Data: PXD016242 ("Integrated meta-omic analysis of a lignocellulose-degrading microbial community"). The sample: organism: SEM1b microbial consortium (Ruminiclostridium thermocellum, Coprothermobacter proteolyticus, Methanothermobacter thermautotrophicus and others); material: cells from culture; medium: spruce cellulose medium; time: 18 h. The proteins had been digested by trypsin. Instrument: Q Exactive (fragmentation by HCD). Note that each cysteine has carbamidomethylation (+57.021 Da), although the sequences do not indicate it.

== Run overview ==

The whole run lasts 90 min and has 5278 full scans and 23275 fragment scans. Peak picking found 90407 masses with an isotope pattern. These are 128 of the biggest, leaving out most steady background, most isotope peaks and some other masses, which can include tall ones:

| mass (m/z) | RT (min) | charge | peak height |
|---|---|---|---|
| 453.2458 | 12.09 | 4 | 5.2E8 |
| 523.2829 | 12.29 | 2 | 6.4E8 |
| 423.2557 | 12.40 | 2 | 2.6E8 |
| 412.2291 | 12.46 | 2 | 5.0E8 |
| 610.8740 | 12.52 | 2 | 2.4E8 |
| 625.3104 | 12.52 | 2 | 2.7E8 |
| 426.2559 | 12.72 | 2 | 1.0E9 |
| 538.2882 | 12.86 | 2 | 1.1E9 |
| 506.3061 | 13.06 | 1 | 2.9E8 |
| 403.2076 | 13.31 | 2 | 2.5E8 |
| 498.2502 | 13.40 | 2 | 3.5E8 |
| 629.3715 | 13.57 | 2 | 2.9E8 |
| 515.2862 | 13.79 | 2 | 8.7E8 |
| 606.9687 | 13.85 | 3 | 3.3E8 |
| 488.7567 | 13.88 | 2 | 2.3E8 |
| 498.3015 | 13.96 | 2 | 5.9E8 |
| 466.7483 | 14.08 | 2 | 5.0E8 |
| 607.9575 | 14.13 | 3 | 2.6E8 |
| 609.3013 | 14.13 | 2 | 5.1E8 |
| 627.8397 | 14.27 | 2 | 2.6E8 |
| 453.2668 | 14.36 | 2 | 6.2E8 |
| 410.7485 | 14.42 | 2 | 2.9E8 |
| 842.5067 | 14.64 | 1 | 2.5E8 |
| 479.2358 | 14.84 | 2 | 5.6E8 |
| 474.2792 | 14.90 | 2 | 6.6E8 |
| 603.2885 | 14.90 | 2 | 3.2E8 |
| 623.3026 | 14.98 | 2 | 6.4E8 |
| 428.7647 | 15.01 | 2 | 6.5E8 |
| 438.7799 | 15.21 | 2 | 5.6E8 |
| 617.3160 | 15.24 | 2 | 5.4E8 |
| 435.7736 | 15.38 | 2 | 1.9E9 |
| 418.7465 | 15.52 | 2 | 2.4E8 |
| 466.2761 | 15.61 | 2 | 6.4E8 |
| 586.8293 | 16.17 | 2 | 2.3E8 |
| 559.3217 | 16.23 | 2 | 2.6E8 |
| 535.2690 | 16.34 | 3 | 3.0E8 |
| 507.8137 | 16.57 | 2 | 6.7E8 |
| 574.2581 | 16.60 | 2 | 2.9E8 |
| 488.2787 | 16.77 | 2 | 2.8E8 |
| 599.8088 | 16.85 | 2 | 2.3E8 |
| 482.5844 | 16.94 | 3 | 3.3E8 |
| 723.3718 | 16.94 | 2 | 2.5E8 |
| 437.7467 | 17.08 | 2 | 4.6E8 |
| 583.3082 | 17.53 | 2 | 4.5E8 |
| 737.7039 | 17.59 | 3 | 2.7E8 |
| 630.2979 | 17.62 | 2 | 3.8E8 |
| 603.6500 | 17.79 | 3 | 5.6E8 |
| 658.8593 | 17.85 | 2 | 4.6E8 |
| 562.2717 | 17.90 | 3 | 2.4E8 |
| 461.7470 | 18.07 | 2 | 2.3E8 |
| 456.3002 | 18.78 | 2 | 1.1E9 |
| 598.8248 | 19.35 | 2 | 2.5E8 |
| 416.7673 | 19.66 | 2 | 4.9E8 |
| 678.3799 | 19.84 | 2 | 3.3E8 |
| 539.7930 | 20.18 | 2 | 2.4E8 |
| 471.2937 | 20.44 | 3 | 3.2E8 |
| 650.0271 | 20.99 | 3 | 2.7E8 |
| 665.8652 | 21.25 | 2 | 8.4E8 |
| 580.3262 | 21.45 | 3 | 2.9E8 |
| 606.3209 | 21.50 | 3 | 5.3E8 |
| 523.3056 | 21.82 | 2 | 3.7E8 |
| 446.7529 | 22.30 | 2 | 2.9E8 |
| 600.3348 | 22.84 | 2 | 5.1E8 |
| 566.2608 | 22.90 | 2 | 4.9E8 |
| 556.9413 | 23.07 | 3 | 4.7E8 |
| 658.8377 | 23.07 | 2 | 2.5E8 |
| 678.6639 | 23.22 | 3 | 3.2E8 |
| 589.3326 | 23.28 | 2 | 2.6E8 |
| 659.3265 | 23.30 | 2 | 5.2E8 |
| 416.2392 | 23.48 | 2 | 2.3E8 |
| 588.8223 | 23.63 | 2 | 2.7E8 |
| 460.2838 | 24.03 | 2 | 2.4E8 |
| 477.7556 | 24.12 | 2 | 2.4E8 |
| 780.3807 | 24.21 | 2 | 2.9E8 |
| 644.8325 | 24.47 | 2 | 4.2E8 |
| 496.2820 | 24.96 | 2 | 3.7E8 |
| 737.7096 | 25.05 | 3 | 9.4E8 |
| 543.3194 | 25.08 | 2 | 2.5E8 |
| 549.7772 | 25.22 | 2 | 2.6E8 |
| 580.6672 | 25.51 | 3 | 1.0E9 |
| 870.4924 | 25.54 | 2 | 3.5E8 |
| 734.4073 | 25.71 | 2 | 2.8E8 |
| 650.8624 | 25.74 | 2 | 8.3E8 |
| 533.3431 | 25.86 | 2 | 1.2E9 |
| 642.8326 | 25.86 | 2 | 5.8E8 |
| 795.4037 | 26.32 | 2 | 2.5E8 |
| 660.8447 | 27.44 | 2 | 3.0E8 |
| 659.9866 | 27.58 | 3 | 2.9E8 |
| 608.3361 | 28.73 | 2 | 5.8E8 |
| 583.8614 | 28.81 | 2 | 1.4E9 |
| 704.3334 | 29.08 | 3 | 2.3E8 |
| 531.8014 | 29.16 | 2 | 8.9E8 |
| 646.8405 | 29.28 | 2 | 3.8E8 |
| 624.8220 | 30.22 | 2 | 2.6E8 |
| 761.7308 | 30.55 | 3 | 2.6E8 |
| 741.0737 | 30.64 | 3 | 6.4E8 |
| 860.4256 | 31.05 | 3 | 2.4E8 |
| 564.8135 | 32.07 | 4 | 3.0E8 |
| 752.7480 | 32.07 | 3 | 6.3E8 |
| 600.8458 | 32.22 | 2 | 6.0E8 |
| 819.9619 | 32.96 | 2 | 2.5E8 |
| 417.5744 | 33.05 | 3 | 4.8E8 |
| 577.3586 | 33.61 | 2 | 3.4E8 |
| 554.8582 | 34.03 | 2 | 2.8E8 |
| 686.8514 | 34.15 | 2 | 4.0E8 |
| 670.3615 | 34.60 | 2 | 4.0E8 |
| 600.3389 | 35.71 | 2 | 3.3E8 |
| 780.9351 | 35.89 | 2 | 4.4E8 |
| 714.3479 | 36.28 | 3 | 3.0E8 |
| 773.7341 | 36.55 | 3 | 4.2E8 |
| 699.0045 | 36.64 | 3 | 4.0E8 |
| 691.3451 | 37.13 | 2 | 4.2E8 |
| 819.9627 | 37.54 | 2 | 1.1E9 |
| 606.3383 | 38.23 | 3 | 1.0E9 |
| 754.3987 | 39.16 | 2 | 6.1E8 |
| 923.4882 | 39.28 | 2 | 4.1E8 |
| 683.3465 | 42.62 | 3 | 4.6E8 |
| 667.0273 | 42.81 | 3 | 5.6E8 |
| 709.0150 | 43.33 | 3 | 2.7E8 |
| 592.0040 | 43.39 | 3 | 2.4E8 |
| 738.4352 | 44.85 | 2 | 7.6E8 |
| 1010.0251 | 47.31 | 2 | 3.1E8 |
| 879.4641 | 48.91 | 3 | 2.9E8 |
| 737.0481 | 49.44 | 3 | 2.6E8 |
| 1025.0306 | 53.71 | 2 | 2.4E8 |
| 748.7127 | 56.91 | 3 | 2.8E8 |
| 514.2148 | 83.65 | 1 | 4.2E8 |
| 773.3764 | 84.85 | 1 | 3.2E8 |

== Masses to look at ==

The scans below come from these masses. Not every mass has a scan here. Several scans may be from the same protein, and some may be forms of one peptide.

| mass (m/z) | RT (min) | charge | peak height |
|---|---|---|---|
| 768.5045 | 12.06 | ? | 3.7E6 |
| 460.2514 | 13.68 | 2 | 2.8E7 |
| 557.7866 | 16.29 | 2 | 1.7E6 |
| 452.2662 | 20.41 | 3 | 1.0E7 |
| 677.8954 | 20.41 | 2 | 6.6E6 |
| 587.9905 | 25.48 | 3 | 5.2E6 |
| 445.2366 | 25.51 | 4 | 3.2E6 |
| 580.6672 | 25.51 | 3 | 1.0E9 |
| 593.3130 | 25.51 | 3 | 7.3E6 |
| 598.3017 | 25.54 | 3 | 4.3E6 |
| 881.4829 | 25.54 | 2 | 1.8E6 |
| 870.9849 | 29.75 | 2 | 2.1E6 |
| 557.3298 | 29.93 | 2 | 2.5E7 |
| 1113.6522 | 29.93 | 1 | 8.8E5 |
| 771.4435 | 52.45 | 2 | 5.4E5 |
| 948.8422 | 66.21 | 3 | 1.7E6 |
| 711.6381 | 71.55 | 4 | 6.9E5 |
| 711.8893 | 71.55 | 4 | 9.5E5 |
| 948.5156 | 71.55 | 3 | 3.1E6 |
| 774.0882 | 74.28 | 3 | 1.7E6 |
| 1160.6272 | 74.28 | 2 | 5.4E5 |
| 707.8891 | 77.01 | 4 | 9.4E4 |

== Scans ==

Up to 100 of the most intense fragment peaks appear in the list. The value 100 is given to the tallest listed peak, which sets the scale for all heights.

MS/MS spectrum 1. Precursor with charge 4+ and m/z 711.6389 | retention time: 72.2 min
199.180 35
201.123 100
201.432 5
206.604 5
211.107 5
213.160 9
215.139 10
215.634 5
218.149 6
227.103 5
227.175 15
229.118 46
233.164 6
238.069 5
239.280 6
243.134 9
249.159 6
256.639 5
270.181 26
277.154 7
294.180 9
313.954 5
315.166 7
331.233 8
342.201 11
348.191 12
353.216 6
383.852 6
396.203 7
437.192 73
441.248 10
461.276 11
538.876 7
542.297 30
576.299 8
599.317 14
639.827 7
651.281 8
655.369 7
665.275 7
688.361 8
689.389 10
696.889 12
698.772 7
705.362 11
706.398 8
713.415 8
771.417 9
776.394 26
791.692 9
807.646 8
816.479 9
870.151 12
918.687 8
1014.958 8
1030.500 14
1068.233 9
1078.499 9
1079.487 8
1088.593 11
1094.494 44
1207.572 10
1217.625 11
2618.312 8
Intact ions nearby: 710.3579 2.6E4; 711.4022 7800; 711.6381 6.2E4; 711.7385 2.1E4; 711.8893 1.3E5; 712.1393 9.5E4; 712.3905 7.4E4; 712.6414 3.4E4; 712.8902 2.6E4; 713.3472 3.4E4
Fragment ions: 270.181 b3 | 277.154 y2-NH3 | 294.180 y2 | 342.201 int(VIE) | 441.248 y3 | 542.297 y4 | 655.369 b12^2 | 696.889 b13-H2O^2 | 705.362 y5 | 776.394 y6 | 1030.500 y10-CH4SO | 1094.494 y10 | 1207.572 y11
Peptide: IGVIENLIDKVDTLIIGGGM(+15.99)AYTFFK 90%

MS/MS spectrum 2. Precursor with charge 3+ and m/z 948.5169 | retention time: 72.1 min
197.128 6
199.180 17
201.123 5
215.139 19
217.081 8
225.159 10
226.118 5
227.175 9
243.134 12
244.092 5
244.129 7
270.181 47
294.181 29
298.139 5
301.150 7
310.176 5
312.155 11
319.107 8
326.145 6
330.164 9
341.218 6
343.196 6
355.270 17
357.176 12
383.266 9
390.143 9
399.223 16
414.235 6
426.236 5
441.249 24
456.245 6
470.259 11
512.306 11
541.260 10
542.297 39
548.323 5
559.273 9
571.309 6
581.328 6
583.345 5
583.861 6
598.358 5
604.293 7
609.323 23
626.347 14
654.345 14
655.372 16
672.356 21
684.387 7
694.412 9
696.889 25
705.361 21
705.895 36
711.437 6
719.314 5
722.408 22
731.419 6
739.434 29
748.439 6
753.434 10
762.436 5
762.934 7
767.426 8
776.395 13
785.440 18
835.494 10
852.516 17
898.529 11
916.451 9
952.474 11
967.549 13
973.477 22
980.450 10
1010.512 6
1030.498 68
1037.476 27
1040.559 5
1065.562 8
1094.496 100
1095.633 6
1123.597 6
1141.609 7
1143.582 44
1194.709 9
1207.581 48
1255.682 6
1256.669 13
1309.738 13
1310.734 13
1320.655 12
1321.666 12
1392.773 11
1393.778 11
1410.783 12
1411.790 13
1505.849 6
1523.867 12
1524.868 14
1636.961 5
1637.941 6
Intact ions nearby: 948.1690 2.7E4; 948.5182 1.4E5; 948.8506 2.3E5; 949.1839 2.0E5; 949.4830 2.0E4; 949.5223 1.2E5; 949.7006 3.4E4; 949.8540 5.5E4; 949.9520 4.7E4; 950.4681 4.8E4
Same neutral mass as scan 1, in a different charge state and at about the same time. The peaks in common include scan 1's b12^2, y2, y3, y4, y5, y6, y10 and y11.
Fragment ions: 197.128 int(TL-H2O) | 199.180 int(LI-CO) | 215.139 int(TL) | 217.081 int(DT) | 227.175 int(LI) | 243.134 int(IE) | 244.092 int(EN) | 244.129 int(DK) | 270.181 b3 | 294.181 y2 | 312.155 int(DTL-H2O) | 319.107 int(GGGM(+15.99)) | 330.164 int(DTL) | 341.218 int(NLI) | 343.196 int(DKV) | 355.270 a4 | 357.176 int(IEN) | 383.266 b4 | 399.223 int(GVIE) | 441.249 y3 | 456.245 int(VIEN) | 470.259 int(IENL) | 512.306 b5 | 542.297 y4 | 548.323 b10^2 | 598.358 a6 | 604.293 y11^2 | 609.323 b6-NH3 | 626.347 b6 | 655.372 b12^2 | 696.889 b13-H2O^2 | 705.361 y5 | 705.895 b13^2 | 711.437 a7 | 722.408 b7-NH3 | 739.434 b7 | 753.434 b14-H2O^2 | 762.436 b14^2 | 762.934 b14^2 isotope | 776.395 y6 | 835.494 b8-NH3 | 852.516 b8 | 916.451 y8-CH4SO | 967.549 b9 | 973.477 y9-CH4SO | 980.450 y8 | 1030.498 y10-CH4SO | 1037.476 y9 | 1094.496 y10 | 1095.633 b10 | 1143.582 y11-CH4SO | 1194.709 b11 | 1207.581 y11 | 1256.669 y12-CH4SO | 1309.738 b12 | 1310.734 b12 isotope | 1320.655 y12 | 1321.666 y12 isotope | 1392.773 b13-H2O | 1393.778 b13-H2O isotope | 1410.783 b13 | 1411.790 b13 isotope | 1505.849 b14-H2O | 1523.867 b14 | 1524.868 b14 isotope | 1636.961 b15
Peptide: IGVIENLIDKVDTLIIGGGM(+15.99)AYTFFK 99%

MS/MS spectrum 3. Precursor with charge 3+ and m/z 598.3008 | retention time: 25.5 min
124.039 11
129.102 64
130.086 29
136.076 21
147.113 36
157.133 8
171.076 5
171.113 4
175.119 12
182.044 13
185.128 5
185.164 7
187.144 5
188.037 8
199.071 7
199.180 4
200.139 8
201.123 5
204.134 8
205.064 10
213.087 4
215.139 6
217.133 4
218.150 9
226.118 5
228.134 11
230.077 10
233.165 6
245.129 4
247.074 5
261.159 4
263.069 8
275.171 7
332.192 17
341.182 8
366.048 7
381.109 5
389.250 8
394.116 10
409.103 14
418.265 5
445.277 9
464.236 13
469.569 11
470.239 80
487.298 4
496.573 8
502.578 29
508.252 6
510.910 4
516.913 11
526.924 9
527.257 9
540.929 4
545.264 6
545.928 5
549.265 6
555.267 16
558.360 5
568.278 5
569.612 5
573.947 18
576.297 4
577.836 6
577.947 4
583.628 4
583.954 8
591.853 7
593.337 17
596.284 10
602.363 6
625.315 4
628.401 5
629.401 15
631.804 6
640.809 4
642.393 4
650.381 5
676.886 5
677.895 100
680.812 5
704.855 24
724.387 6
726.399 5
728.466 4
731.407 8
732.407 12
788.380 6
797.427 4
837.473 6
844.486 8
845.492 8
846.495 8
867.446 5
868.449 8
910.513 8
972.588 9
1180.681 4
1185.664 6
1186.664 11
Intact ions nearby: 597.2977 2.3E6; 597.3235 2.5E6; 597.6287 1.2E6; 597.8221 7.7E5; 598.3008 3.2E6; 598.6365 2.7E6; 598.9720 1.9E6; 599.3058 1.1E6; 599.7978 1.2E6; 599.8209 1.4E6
Fragment ions: 129.102 y1-H2O | 130.086 y1-NH3 | 147.113 y1 | 157.133 a2 | 185.128 b2 | 200.139 y2-H2O | 201.123 y2-NH3 | 218.150 y2 | 275.171 y3 | 332.192 y4 | 445.277 y5 | 558.360 y6 | 629.401 y7 | 728.466 y8 | 788.380 b15^2 | 972.588 y10
Peptide: ALSNPERPFVAILGGAK and an iron(III) ion in place of three protons (+52.911 Da), position not fixed by the fragments 90%

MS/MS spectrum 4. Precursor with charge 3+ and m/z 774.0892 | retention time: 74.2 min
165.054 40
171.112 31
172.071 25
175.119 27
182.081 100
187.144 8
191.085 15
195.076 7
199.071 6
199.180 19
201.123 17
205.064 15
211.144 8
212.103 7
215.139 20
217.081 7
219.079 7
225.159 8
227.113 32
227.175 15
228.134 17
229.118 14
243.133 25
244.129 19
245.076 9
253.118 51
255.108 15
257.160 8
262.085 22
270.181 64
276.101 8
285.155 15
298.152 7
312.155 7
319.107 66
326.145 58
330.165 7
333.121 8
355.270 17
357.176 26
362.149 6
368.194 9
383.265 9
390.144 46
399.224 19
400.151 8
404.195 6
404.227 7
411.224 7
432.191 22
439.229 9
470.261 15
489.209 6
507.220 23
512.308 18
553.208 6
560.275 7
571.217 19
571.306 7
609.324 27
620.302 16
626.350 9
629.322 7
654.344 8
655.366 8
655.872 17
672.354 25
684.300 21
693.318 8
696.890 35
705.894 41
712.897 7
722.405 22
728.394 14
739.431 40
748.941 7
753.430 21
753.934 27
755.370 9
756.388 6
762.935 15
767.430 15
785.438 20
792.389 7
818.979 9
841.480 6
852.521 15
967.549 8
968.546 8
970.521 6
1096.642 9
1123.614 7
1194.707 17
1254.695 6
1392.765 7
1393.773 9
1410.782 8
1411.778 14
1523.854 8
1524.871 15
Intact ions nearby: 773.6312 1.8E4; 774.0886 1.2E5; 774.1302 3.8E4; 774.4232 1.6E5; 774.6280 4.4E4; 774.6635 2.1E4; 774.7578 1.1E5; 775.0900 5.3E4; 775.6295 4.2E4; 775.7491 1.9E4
Relative to scan 1, the neutral mass is about 523.28 Da lighter. The peaks in common include that scan's b3 and b12^2. Moved by the same mass: that scan's y5 to 182.081 (y1 here), y6 to 253.118 (y2 here), y10 to 571.217 (y6 here), y11 to 684.300 (y7 here).
Fragment ions: 171.112 b2 | 172.071 int(GGG) | 182.081 y1 | 228.134 int(IGG) | 253.118 y2 | 262.085 int(GGM(+15.99)) | 270.181 b3 | 276.101 int(GM(+15.99)A) | 285.155 int(IGGG) | 312.155 int(DTL-H2O) | 319.107 int(GGGM(+15.99)) | 330.165 int(DTL) | 333.121 int(GGM(+15.99)A) | 355.270 a4 | 357.176 int(IEN) | 383.265 b4 | 399.224 int(GVIE) | 400.151 y3 | 470.261 int(IENL) | 507.220 y6-CH4SO | 512.308 b5 | 571.217 y6 | 609.324 b6-NH3 | 620.302 y7-CH4SO | 626.350 b6 | 655.366 b12^2 | 684.300 y7 | 696.890 b13-H2O^2 | 705.894 b13^2 | 722.405 b7-NH3 | 739.431 b7 | 753.430 b14-H2O^2 | 753.934 b14-H2O^2 isotope | 818.979 b15^2 | 852.521 b8 | 967.549 b9 | 968.546 b9 isotope | 1194.707 b11 | 1392.765 b13-H2O | 1393.773 b13-H2O isotope | 1410.782 b13 | 1411.778 b13 isotope | 1523.854 b14 | 1524.871 b14 isotope
Peptide: IGVIENLIDKVDTLIIGGGM(+15.99)AY 99%

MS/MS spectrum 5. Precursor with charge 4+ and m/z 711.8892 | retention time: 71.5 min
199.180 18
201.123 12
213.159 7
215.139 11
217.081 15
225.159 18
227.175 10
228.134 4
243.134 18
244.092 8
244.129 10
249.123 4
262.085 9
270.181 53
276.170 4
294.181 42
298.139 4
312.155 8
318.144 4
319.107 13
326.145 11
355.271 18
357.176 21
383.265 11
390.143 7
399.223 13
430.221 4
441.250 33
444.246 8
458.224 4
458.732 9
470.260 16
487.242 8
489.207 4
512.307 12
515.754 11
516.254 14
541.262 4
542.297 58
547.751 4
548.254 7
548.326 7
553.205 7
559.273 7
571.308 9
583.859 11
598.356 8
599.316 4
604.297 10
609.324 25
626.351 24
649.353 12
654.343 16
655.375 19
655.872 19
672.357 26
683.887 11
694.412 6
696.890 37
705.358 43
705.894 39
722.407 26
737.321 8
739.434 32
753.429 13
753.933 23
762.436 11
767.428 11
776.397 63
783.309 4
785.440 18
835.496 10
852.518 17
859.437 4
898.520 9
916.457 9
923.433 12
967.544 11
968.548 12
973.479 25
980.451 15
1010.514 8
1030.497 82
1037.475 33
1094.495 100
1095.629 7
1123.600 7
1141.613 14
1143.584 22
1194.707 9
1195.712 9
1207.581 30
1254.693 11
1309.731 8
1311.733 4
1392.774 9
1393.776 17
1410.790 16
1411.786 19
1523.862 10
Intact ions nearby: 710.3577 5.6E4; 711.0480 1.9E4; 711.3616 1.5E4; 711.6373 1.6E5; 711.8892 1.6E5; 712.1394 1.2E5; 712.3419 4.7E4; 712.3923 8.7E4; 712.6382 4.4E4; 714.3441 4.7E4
Fragment ions: 199.180 int(LI-CO) | 213.159 int(VI) | 215.139 int(TL) | 217.081 int(DT) | 227.175 int(LI) | 228.134 int(NL) | 243.134 int(IE) | 244.092 int(EN) | 244.129 int(DK) | 249.123 int(TF) | 262.085 int(GGM(+15.99)) | 270.181 b3 | 276.170 y2-H2O | 294.181 y2 | 319.107 int(GGGM(+15.99)) | 355.271 a4 | 357.176 int(IEN) | 383.265 b4 | 399.223 int(GVIE) | 441.250 y3 | 444.246 int(KVDT) | 458.224 int(DKVD) | 470.260 int(IENL) | 512.307 b5 | 515.754 y10-CH4SO^2 | 516.254 y10-CH4SO^2 isotope | 542.297 y4 | 547.751 y10^2 | 548.254 y10^2 isotope | 548.326 b10^2 | 598.356 a6 | 604.297 y11^2 | 609.324 b6-NH3 | 626.351 b6 | 655.375 b12^2 | 655.872 b12^2 isotope | 696.890 b13-H2O^2 | 705.358 y5 | 705.894 b13^2 | 722.407 b7-NH3 | 739.434 b7 | 753.429 b14-H2O^2 | 753.933 b14-H2O^2 isotope | 762.436 b14^2 | 776.397 y6 | 835.496 b8-NH3 | 852.518 b8 | 859.437 y7-CH4SO | 916.457 y8-CH4SO | 923.433 y7 | 967.544 b9 | 968.548 b9 isotope | 973.479 y9-CH4SO | 980.451 y8 | 1030.497 y10-CH4SO | 1037.475 y9 | 1094.495 y10 | 1143.584 y11-CH4SO | 1194.707 b11 | 1195.712 b11 isotope | 1207.581 y11 | 1309.731 b12 | 1392.774 b13-H2O | 1393.776 b13-H2O isotope | 1410.790 b13 | 1411.786 b13 isotope | 1523.862 b14
Peptide: IGVIENLIDKVDTLIIGGGM(+15.99)AYTFFK at M+1 99%

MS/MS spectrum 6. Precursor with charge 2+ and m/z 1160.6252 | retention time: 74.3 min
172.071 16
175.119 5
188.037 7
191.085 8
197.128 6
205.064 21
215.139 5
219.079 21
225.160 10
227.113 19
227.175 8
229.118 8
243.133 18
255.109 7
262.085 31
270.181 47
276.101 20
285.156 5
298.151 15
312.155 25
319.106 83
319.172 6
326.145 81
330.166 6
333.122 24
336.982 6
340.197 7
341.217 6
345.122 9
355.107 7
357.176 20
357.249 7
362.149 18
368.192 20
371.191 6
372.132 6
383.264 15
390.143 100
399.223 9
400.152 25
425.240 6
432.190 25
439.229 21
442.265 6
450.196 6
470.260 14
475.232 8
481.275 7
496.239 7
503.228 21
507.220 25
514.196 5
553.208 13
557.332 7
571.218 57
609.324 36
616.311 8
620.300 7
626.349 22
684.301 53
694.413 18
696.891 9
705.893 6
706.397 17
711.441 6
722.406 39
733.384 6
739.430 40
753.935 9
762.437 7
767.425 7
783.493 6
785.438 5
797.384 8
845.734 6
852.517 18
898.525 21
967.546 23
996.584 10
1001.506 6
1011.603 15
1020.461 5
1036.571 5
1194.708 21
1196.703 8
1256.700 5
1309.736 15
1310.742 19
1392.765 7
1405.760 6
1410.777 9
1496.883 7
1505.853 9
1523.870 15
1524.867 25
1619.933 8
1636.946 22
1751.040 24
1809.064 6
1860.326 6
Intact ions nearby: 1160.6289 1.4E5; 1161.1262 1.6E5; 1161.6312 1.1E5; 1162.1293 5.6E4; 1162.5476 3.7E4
The same neutral mass as scan 4, in a different charge state and at about the same time. Recurring here: scan 4's b9, b11, b13, b13^2, b14, y3, y6 and y7.
Fragment ions: 172.071 int(GGG) | 262.085 int(GGM(+15.99)) | 270.181 b3 | 276.101 int(GM(+15.99)A) | 285.156 int(IGGG) | 312.155 int(DTL-H2O) | 319.106 int(GGGM(+15.99)) | 330.166 int(DTL) | 333.122 int(GGM(+15.99)A) | 341.217 int(NLI) | 357.176 int(IEN) | 383.264 b4 | 399.223 int(GVIE) | 400.152 y3 | 450.196 y5-CH4SO | 470.260 int(IENL) | 507.220 y6-CH4SO | 514.196 y5 | 571.218 y6 | 609.324 b6-NH3 | 620.300 y7-CH4SO | 626.349 b6 | 684.301 y7 | 696.891 b13-H2O^2 | 705.893 b13^2 | 711.441 a7 | 722.406 b7-NH3 | 733.384 y8-CH4SO | 739.430 b7 | 762.437 b14^2 | 797.384 y8 | 852.517 b8 | 967.546 b9 | 1194.708 b11 | 1309.736 b12 | 1310.742 b12 isotope | 1392.765 b13-H2O | 1410.777 b13 | 1505.853 b14-H2O | 1523.870 b14 | 1524.867 b14 isotope | 1619.933 b15-NH3 | 1636.946 b15
Peptide: IGVIENLIDKVDTLIIGGGM(+15.99)AY 99%

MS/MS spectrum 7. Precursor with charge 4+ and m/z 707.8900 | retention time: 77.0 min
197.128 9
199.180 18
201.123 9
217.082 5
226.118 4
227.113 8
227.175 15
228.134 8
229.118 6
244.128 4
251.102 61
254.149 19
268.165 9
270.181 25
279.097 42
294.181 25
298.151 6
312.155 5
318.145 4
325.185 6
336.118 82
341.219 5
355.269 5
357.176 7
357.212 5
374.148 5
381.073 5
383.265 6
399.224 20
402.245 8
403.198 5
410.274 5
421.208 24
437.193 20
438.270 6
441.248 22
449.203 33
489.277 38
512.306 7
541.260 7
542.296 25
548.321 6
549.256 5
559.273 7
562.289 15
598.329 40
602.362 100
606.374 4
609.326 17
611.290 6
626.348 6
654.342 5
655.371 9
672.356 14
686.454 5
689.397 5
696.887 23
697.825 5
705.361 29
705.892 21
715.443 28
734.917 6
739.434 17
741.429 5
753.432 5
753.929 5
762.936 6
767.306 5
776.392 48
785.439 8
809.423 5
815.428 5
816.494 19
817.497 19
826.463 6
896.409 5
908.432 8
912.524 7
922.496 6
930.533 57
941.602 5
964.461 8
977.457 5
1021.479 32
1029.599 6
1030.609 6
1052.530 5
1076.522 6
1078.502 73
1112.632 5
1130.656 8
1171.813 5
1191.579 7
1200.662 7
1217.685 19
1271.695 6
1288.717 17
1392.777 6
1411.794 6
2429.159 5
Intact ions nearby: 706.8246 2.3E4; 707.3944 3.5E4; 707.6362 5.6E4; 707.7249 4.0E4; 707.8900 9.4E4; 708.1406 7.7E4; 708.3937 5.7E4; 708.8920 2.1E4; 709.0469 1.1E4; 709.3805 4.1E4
Fragment ions: 228.134 int(IGG) | 270.181 b3 | 294.181 y2 | 341.219 int(NLI) | 355.269 a4 | 357.176 int(IEN) | 357.212 int(IDK) | 383.265 b4 | 399.224 int(GVIE) | 441.248 y3 | 512.306 b5 | 542.296 y4 | 548.321 b10^2 | 609.326 b6-NH3 | 626.348 b6 | 655.371 b12^2 | 696.887 b13-H2O^2 | 705.361 y5 | 705.892 b13^2 | 739.434 b7 | 753.432 b14-H2O^2 | 753.929 b14-NH3^2 | 776.392 y6 | 964.461 y8 | 1021.479 y9 | 1078.502 y10 | 1191.579 y11 | 1392.777 b13-H2O
Peptide: IGVIENLIDKVDTLIIGGGMAYTFFK at M+1 99%

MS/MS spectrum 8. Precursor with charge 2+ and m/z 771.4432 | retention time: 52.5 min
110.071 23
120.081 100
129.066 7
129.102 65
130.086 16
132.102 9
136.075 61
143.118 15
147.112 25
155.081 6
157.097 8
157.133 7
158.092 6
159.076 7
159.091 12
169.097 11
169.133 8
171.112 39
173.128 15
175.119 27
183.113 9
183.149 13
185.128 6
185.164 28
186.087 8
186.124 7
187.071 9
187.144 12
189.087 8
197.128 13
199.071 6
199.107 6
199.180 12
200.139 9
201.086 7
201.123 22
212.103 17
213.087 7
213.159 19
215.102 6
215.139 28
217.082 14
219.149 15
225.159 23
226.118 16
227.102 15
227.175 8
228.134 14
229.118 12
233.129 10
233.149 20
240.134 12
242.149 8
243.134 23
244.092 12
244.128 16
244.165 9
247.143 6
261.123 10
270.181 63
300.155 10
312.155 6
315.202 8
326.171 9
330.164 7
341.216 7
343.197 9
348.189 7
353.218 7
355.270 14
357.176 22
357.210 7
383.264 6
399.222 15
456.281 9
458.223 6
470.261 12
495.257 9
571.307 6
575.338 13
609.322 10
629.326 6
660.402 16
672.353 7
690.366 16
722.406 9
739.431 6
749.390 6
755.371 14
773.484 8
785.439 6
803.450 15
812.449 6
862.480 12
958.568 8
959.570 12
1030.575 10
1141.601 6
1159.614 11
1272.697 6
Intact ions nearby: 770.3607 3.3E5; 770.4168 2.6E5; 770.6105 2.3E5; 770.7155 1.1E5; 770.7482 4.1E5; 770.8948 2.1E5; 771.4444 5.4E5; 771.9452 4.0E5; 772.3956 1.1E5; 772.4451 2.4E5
Against scan 6, this peptide measures about 778.36 Da lighter. Recurring here: that scan's b3, b4 and b7.
Fragment ions: 132.102 y1 | 143.118 a2 | 171.112 b2 | 215.139 y2-H2O | 233.149 y2 | 270.181 b3 | 330.164 y3-H2O | 341.216 int(NLI) | 343.197 int(DKV) | 355.270 a4 | 357.176 int(IEN) | 357.210 int(IDK) | 383.264 b4 | 399.222 int(GVIE) | 456.281 int(IDKV) | 458.223 int(DKVD) | 470.261 int(IENL) | 571.307 y10-H2O^2 | 575.338 y5 | 609.322 b6-NH3 | 672.353 y6-H2O | 690.366 y6 | 722.406 b7-NH3 | 739.431 b7 | 785.439 y7-H2O | 803.450 y7 | 1030.575 y9 | 1141.601 y10-H2O | 1159.614 y10 | 1272.697 y11
Peptide: IGVIENLIDKVDTL 99%

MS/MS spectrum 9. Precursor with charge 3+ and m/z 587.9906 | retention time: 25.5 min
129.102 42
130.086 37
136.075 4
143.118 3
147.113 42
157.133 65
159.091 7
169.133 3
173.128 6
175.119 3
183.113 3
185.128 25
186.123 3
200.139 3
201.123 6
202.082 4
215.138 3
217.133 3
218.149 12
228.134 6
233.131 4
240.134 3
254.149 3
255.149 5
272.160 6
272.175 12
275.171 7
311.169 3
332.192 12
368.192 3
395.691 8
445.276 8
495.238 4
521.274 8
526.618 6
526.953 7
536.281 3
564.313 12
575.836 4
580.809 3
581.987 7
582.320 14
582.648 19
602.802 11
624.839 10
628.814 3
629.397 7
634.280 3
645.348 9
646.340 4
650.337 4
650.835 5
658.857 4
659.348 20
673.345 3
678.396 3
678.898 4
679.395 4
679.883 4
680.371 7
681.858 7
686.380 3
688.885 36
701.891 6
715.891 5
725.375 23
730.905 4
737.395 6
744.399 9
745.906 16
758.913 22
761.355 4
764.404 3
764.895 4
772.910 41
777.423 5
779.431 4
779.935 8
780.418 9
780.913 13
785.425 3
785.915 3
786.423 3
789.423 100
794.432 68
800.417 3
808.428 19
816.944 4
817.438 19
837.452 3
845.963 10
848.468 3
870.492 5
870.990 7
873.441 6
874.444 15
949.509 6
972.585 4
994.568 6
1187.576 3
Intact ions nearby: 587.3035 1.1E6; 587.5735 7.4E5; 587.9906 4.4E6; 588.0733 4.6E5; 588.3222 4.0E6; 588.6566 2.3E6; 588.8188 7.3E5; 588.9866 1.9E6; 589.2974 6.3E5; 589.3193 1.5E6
Against scan 3, this peptide measures about 30.93 Da lighter. Recurring here: scan 3's b2, y1, y2, y3, y4, y5, y7 and y10. Moved by the same mass, divided by the ion's charge: scan 3's b15^2 to 772.910.
Fragment ions: 129.102 y1-H2O | 130.086 y1-NH3 | 147.113 y1 | 157.133 a2 | 185.128 b2 | 200.139 y2-H2O | 201.123 y2-NH3 | 202.082 int(SN) | 218.149 y2 | 228.134 int(LGG) | 254.149 b3-H2O | 272.160 b3 | 275.171 y3 | 332.192 y4 | 368.192 b4-H2O | 395.691 b7^2 | 445.276 y5 | 526.618 y15^3 | 526.953 y15^3 isotope | 564.313 y16^3 | 581.987 precursor-H2O^3 | 582.320 precursor-NH3^3 | 602.802 b11^2 | 629.397 y7 | 634.280 b6 | 650.337 b12-H2O^2 | 650.835 b12-NH3^2 | 659.348 b12^2 | 679.883 y13-H2O^2 | 680.371 y13-NH3^2 | 688.885 y13^2 | 715.891 b13^2 | 737.395 y14-NH3^2 | 744.399 b14^2 | 745.906 y14^2 | 764.404 b15-NH3^2 | 772.910 b15^2 | 780.418 y15-H2O^2 | 780.913 y15-NH3^2 | 789.423 y15^2 | 808.428 b16^2 | 837.452 y16-NH3^2 | 845.963 y16^2 | 972.585 y10 | 1187.576 b11-NH3
Peptide: ALSNPERPFVAILGGAK + a sodium ion in place of a proton (+21.982 Da) (site open) 90%

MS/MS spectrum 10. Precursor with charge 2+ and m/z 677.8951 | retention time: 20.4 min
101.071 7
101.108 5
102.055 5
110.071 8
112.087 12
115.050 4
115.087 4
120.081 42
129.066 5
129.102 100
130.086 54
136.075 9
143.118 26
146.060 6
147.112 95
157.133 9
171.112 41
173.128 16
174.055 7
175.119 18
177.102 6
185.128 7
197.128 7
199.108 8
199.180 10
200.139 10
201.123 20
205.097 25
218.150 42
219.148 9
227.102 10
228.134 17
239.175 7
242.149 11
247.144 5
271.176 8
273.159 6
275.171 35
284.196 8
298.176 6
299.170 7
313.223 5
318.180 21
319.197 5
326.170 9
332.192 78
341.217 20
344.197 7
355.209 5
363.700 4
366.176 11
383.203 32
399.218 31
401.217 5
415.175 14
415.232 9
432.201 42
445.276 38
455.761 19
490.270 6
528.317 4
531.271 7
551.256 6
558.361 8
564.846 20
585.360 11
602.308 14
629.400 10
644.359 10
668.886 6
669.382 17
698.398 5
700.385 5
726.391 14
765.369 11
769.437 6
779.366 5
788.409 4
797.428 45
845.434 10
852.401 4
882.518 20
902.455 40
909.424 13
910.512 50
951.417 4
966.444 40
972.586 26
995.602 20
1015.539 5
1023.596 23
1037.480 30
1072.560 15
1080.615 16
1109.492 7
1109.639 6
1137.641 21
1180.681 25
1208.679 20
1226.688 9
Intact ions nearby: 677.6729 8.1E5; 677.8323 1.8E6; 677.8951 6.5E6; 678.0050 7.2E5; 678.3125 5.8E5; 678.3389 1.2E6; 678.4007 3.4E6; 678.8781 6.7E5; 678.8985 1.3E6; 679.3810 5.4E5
Compared with scan 9, this peptide measures about 407.17 Da lighter. Recurring here: scan 9's y1, y2, y3, y4, y5, y7 and y10. Shifted by that mass, divided by the ion's charge: scan 9's b6 to 227.102 (b2 here), b11^2 to 399.218 (b7^2 here), b12^2 to 455.761 (b8^2 here).
Fragment ions: 101.071 int(GA-CO) | 101.108 K immonium | 102.055 E immonium | 112.087 R-NH3 immonium | 115.050 int(GG) | 120.081 F immonium | 129.066 int(GA) | 129.102 y1-H2O | 130.086 y1-NH3 | 143.118 int(VA-CO) | 147.112 y1 | 157.133 int(AI-CO) | 171.112 int(VA) | 185.128 int(AI) | 199.108 a2 | 200.139 y2-H2O | 201.123 y2-NH3 | 218.150 y2 | 219.148 int(FV-CO) | 227.102 b2 | 228.134 int(LGG) | 247.144 int(FV) | 275.171 y3 | 284.196 int(VAI) | 299.170 int(LGGA) | 318.180 int(FVA) | 332.192 y4 | 341.217 int(ILGG) | 344.197 int(PFV) | 355.209 a3 | 363.700 b6^2 | 366.176 b3-NH3 | 383.203 b3 | 399.218 b7^2 | 415.232 int(PFVA) | 445.276 y5 | 455.761 b8^2 | 528.317 int(PFVAI) | 558.361 y6 | 564.846 y11^2 | 629.400 y7 | 668.886 precursor-H2O^2 | 669.382 precursor-NH3^2 | 698.398 a6 | 726.391 b6 | 769.437 a7 | 797.428 b7 | 882.518 a8 | 910.512 b8 | 972.586 y10 | 995.602 a9 | 1023.596 b9 | 1080.615 b10 | 1109.639 a11 | 1137.641 b11 | 1180.681 a12 | 1208.679 b12
Peptide: PERPFVAILGGAK 99%

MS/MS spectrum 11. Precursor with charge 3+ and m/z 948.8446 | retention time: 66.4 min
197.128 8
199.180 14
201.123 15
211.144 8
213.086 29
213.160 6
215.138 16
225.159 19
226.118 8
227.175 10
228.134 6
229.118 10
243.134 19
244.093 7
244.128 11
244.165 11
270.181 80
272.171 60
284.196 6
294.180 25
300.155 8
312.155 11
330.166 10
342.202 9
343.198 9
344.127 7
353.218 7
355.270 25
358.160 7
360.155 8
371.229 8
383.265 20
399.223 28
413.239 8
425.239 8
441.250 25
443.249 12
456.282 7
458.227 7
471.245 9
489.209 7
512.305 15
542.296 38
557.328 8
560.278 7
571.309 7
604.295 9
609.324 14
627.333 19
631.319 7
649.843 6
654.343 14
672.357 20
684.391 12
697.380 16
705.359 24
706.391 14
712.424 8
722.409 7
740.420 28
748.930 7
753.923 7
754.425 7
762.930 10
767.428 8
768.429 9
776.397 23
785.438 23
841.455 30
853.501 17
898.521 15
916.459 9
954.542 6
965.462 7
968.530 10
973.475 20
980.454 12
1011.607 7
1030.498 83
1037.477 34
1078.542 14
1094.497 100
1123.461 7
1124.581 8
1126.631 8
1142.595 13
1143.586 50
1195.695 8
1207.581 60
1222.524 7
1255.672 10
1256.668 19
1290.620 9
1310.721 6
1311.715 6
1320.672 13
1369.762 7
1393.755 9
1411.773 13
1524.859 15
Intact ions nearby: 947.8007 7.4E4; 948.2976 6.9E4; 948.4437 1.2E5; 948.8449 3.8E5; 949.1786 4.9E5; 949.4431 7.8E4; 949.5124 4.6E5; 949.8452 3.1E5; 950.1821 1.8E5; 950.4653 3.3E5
Compared with scan 2, this peptide measures about 0.98 Da heavier. The peaks in common include scan 2's y5, y6, y8, y9, y10, y11, y11^2 and y12. Moved by the same mass: that scan's b6 to 627.333, b7 to 740.420, b8 to 853.501, b9 to 968.530, b11 to 1195.695.
Fragment ions: 197.128 int(TL-H2O) | 199.180 int(LI-CO) | 201.123 int(N(+0.98)L-CO) | 213.160 int(VI) | 215.138 int(TL) | 227.175 int(LI) | 228.134 int(IGG) | 229.118 int(N(+0.98)L) | 243.134 int(IE) | 244.128 int(DK) | 270.181 b3 | 284.196 int(IIG) | 294.180 y2 | 312.155 int(DTL-H2O) | 330.166 int(DTL) | 342.202 int(VIE) | 343.198 int(DKV) | 355.270 a4 | 358.160 int(IEN(+0.98)) | 383.265 b4 | 399.223 int(GVIE) | 441.250 y3 | 443.249 int(DTLI) | 456.282 int(IDKV) | 458.227 int(DKVD) | 471.245 int(IEN(+0.98)L) | 512.305 b5 | 542.296 y4 | 604.295 y11^2 | 609.324 b6-H2O | 627.333 b6 | 697.380 b13-H2O^2 | 705.359 y5 | 706.391 b13^2 | 712.424 a7 | 722.409 b7-H2O | 740.420 b7 | 753.923 b14-H2O^2 | 754.425 b14-H2O^2 isotope | 762.930 b14^2 | 776.397 y6 | 853.501 b8 | 916.459 y8-CH4SO | 968.530 b9 | 973.475 y9-CH4SO | 980.454 y8 | 1030.498 y10-CH4SO | 1037.477 y9 | 1094.497 y10 | 1143.586 y11-CH4SO | 1195.695 b11 | 1207.581 y11 | 1256.668 y12-CH4SO | 1310.721 b12 | 1311.715 b12 isotope | 1320.672 y12 | 1393.755 b13-H2O | 1411.773 b13 | 1524.859 b14
Peptide: IGVIEN(+0.98)LIDKVDTLIIGGGM(+15.99)AYTFFK 99%

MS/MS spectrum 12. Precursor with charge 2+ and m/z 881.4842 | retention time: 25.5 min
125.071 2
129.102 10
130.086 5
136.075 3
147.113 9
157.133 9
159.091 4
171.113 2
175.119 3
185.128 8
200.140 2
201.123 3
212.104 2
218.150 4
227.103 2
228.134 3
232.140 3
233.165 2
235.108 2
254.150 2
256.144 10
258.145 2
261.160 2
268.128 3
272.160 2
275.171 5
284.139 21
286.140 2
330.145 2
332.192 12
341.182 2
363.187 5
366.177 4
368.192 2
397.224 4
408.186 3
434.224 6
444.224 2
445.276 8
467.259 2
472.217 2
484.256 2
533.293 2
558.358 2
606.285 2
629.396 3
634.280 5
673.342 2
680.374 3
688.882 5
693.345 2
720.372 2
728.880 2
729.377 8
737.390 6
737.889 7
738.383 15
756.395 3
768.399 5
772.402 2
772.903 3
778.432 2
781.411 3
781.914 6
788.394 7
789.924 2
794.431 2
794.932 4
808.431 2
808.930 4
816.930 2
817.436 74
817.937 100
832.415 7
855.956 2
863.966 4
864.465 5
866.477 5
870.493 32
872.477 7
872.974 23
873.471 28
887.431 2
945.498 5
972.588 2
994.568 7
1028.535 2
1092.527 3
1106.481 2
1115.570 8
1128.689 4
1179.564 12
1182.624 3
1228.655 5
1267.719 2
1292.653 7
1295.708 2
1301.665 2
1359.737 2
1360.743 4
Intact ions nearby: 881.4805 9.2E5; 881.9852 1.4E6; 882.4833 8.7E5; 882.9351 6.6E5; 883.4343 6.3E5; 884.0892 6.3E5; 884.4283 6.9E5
The same neutral mass as scan 9, in a different charge state and at about the same time. The peaks in common include scan 9's y1, y2, y3, y4, y5, y7, y10 and y13^2.
Fragment ions: 129.102 y1-H2O | 130.086 y1-NH3 | 147.113 y1 | 157.133 a2 | 185.128 b2 | 200.140 y2-H2O | 201.123 y2-NH3 | 218.150 y2 | 228.134 int(LGG) | 254.150 b3-H2O | 258.145 y3-NH3 | 272.160 b3 | 275.171 y3 | 332.192 y4 | 368.192 b4-H2O | 444.224 b8^2 | 445.276 y5 | 558.358 y6 | 606.285 a6 | 629.396 y7 | 634.280 b6 | 680.374 y13-NH3^2 | 688.882 y13^2 | 737.390 y14-NH3^2 | 737.889 y14-NH3^2 isotope | 808.431 b16^2 | 808.930 b16^2 isotope | 872.477 precursor-H2O^2 | 872.974 precursor-NH3^2 | 873.471 precursor-NH3^2 isotope | 887.431 b8 | 972.588 y10 | 1128.689 y11 | 1359.737 y13-NH3
Peptide: ALSNPERPFVAILGGAK, carrying a sodium ion in place of a proton (+21.982 Da) at an undetermined site 90%

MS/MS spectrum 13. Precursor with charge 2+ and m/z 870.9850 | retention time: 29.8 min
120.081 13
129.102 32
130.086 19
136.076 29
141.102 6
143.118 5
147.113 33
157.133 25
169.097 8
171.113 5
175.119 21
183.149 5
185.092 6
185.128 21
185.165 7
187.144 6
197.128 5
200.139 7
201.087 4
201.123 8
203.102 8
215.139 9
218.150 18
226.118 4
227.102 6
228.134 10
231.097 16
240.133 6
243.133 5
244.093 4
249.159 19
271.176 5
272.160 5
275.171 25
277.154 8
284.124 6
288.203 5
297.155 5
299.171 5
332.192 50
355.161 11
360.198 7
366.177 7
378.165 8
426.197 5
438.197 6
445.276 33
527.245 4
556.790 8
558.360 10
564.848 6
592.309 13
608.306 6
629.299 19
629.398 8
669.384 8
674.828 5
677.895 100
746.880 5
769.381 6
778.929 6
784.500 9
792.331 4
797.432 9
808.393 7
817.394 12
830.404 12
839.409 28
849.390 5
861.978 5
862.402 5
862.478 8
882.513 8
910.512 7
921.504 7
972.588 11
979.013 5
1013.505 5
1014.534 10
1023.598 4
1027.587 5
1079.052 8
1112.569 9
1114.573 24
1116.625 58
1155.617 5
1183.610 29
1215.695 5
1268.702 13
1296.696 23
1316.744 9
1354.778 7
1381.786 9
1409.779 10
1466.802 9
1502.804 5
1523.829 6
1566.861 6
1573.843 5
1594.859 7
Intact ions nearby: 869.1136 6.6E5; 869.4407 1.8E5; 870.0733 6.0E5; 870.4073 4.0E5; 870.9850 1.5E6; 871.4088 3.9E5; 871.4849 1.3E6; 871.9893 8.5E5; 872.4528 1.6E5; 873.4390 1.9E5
Compared with scan 9, this peptide measures about 20.99 Da lighter. The peaks in common include scan 9's b3, y1, y2, y3, y4, y5, y7 and y10. Shifted by that mass, divided by the ion's charge: scan 9's b11^2 to 592.309, y15^2 to 778.929.
Fragment ions: 120.081 F immonium | 129.102 y1-H2O | 130.086 y1-NH3 | 143.118 int(VA-CO) | 147.113 y1 | 157.133 a2 | 171.113 int(VA) | 185.128 b2 | 200.139 y2-H2O | 201.123 y2-NH3 | 218.150 y2 | 227.102 int(PE) | 228.134 int(LGG) | 272.160 b3 | 275.171 y3 | 299.171 int(LGGA) | 332.192 y4 | 445.276 y5 | 556.790 b10^2 | 558.360 y6 | 564.848 y11^2 | 592.309 b11^2 | 629.398 y7 | 669.384 y13-NH3^2 | 677.895 y13^2 | 769.381 b7 | 778.929 y15^2 | 861.978 precursor-H2O^2 | 862.478 precursor-NH3^2 | 972.588 y10 | 1013.505 b9 | 1112.569 b10 | 1155.617 a11 | 1183.610 b11 | 1268.702 a12 | 1296.696 b12 | 1354.778 y13 | 1381.786 a13 | 1409.779 b13 | 1466.802 b14 | 1523.829 b15 | 1566.861 a16 | 1594.859 b16
Peptide: ALSN(+0.98)PERPFVAILGGAK 99%

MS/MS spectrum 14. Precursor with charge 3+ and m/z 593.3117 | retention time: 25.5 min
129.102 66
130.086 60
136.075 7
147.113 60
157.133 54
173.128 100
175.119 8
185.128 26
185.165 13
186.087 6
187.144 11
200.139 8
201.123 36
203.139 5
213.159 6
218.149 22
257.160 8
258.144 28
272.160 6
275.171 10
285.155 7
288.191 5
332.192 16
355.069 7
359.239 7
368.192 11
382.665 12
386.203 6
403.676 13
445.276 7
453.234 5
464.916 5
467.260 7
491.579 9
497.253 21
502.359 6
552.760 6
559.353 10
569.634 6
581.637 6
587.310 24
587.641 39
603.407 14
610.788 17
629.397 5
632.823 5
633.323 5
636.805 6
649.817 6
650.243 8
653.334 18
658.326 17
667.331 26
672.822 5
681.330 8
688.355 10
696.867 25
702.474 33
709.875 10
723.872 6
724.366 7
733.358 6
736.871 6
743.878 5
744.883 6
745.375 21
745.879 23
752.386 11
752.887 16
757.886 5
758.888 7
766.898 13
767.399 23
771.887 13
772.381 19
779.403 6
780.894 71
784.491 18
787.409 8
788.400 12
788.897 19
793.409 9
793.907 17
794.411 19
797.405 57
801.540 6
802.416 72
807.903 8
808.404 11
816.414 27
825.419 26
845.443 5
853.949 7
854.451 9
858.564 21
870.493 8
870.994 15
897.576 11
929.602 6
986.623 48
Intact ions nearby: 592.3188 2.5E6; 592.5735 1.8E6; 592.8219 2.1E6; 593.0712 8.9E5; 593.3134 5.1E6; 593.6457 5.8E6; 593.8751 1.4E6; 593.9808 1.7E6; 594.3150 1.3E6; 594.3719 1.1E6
Relative to scan 3, this peptide measures about 14.97 Da lighter. Shared peaks include that scan's b2, y1, y2, y3, y4, y5 and y7. Shifted by that mass, divided by the ion's charge: that scan's b15^2 to 780.894.
Fragment ions: 129.102 y1-H2O | 130.086 y1-NH3 | 147.113 y1 | 157.133 a2 | 185.128 b2 | 186.087 int(GGA) | 200.139 y2-H2O | 201.123 y2-NH3 | 218.149 y2 | 257.160 y3-H2O | 258.144 y3-NH3 | 272.160 b3 | 275.171 y3 | 332.192 y4 | 368.192 b4-H2O | 386.203 b4 | 403.676 b7^2 | 445.276 y5 | 569.634 y16^3 | 587.310 precursor-H2O^3 | 587.641 precursor-NH3^3 | 610.788 b11^2 | 629.397 y7 | 650.243 b6 | 658.326 b12-H2O^2 | 667.331 b12^2 | 688.355 y13-NH3^2 | 696.867 y13^2 | 723.872 b13^2 | 743.878 b14-NH3^2 | 744.883 y14-H2O^2 | 745.375 y14-NH3^2 | 745.879 y14-NH3^2 isotope | 752.386 b14^2 | 752.887 b14^2 isotope | 771.887 b15-H2O^2 | 772.381 b15-NH3^2 | 780.894 b15^2 | 788.400 y15-H2O^2 | 788.897 y15-NH3^2 | 797.405 y15^2 | 807.903 b16-NH3^2 | 808.404 b16-NH3^2 isotope | 816.414 b16^2 | 853.949 y16^2 | 854.451 y16^2 isotope
Peptide: ALSNPERPFVAILGGAK + a calcium ion in place of two protons (+37.947 Da) (site open) 90%

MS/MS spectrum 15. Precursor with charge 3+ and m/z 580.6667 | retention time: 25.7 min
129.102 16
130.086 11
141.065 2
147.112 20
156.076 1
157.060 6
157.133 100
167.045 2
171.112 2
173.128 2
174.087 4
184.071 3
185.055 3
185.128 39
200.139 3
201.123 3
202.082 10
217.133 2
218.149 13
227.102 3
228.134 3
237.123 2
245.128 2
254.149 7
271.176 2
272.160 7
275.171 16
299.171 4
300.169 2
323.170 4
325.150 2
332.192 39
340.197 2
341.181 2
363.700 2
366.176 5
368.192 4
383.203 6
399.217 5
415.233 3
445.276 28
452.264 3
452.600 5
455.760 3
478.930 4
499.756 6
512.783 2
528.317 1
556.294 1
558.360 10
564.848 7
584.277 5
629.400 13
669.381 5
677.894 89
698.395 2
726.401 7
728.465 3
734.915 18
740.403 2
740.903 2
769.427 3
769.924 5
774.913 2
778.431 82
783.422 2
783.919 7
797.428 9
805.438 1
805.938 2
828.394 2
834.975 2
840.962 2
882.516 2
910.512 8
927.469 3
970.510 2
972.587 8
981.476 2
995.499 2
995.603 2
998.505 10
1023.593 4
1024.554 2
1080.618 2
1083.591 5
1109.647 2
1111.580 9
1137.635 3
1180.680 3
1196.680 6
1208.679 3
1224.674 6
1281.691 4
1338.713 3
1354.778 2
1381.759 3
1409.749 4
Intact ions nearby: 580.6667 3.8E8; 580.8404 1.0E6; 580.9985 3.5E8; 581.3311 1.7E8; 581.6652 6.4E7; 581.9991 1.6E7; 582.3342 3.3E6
Against scan 13, this peptide measures about 0.98 Da lighter. The peaks in common include that scan's y4, y5, y6, y7, y10, y11^2, y13 and y13^2. Shifted by that mass, divided by the ion's charge: scan 13's b10 to 1111.580, b10^2 to 556.294, y15^2 to 778.431.
Fragment ions: 129.102 y1-H2O | 130.086 y1-NH3 | 147.112 y1 | 157.133 a2 | 171.112 int(VA) | 174.087 int(SN-CO) | 184.071 int(SN-H2O) | 185.128 b2 | 200.139 y2-H2O | 201.123 y2-NH3 | 202.082 int(SN) | 217.133 int(PF-CO) | 218.149 y2 | 227.102 int(PE) | 228.134 int(LGG) | 245.128 int(PF) | 254.149 b3-H2O | 272.160 b3 | 275.171 y3 | 299.171 int(LGGA) | 332.192 y4 | 368.192 b4-H2O | 383.203 int(PER) | 415.233 int(PFVA) | 445.276 y5 | 528.317 int(PFVAI) | 556.294 b10^2 | 558.360 y6 | 564.848 y11^2 | 629.400 y7 | 669.381 y13-NH3^2 | 677.894 y13^2 | 726.401 y14-NH3^2 | 728.465 y8 | 734.915 y14^2 | 769.427 y15-H2O^2 | 769.924 y15-NH3^2 | 778.431 y15^2 | 834.975 y16^2 | 972.587 y10 | 995.499 b9-NH3 | 1083.591 a10 | 1111.580 b10 | 1354.778 y13
Peptide: ALSNPERPFVAILGGAK 99%

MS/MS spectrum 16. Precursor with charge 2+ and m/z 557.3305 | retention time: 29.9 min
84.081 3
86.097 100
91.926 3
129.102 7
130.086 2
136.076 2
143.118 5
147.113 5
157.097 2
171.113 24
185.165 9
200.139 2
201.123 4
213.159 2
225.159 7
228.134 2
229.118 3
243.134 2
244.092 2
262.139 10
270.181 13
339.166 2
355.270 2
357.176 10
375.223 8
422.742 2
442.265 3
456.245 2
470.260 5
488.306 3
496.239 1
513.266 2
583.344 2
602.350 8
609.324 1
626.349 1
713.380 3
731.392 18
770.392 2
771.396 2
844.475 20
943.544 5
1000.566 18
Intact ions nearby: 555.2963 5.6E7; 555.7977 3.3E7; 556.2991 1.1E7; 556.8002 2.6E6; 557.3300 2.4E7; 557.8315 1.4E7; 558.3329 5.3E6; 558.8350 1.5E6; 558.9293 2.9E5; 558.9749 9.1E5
Relative to scan 8, the neutral mass is about 428.23 Da lighter. Shared peaks include scan 8's b2 and b3. Shifted by that mass: scan 8's y5 to 147.113 (y1 here), y6 to 262.139 (y2 here), y7 to 375.223 (y3 here), y9 to 602.350 (y5 here), y10 to 731.392 (y6 here).
Fragment ions: 84.081 K-NH3 immonium | 86.097 L/I immonium | 129.102 y1-H2O | 130.086 y1-NH3 | 143.118 a2 | 147.113 y1 | 157.097 int(GV) | 171.113 b2 | 185.165 int(VI-CO) | 200.139 int(NL-CO) | 201.123 int(ID-CO) | 213.159 int(VI) | 228.134 int(NL) | 229.118 int(ID) | 243.134 int(IE) | 244.092 int(EN) | 262.139 y2 | 270.181 b3 | 339.166 int(IEN-H2O) | 357.176 int(IEN) | 375.223 y3 | 422.742 y7^2 | 456.245 int(VIEN) | 470.260 int(IENL) | 488.306 y4 | 602.350 y5 | 609.324 b6-NH3 | 626.349 b6 | 713.380 y6-H2O | 731.392 y6 | 844.475 y7 | 943.544 y8 | 1000.566 y9
Peptide: IGVIENLIDK 99%

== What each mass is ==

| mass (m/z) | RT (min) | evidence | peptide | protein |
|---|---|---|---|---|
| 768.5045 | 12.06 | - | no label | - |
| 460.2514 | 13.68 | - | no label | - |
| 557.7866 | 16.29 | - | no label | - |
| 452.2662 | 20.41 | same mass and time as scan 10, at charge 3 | PERPFVAILGGAK | pgk |
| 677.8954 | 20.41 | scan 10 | PERPFVAILGGAK | pgk |
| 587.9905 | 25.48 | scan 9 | ALSNPERPFVAILGGAK plus a sodium ion in place of a proton (+21.982 Da), site not determined | pgk |
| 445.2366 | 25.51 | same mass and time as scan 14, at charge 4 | ALSNPERPFVAILGGAK and a calcium ion in place of two protons (+37.947 Da), position not fixed by the fragments | pgk |
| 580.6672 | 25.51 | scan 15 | ALSNPERPFVAILGGAK | pgk |
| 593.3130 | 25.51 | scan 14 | ALSNPERPFVAILGGAK + a calcium ion in place of two protons (+37.947 Da) (site open) | pgk |
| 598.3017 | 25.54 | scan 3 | ALSNPERPFVAILGGAK, carrying an iron(III) ion in place of three protons (+52.911 Da) at an undetermined site | pgk |
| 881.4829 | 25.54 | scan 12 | ALSNPERPFVAILGGAK + a sodium ion in place of a proton (+21.982 Da) (site open) | pgk |
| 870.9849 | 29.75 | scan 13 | ALSN(+0.98)PERPFVAILGGAK | pgk |
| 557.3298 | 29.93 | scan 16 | IGVIENLIDK | pgk |
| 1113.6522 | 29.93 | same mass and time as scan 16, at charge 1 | IGVIENLIDK | pgk |
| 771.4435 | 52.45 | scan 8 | IGVIENLIDKVDTL | pgk |
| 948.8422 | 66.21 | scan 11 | IGVIEN(+0.98)LIDKVDTLIIGGGM(+15.99)AYTFFK | pgk |
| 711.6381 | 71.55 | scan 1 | IGVIENLIDKVDTLIIGGGM(+15.99)AYTFFK | pgk |
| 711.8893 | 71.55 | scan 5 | IGVIENLIDKVDTLIIGGGM(+15.99)AYTFFK at M+1 | pgk |
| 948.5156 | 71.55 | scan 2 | IGVIENLIDKVDTLIIGGGM(+15.99)AYTFFK | pgk |
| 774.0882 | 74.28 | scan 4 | IGVIENLIDKVDTLIIGGGM(+15.99)AY | pgk |
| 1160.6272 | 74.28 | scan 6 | IGVIENLIDKVDTLIIGGGM(+15.99)AY | pgk |
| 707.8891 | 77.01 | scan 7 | IGVIENLIDKVDTLIIGGGMAYTFFK at M+1 | pgk |

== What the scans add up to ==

- Scans 1, 2, 3, 4, 5, 6, 7, 8, 9, 10, 11, 12, 13, 14, 15 and 16: 6 peptides of Phosphoglycerate kinase (pgk, A3DBQ0, Acetivibrio thermocellus). These scans cover residues 185-201 and 206-231 of its 397 residues.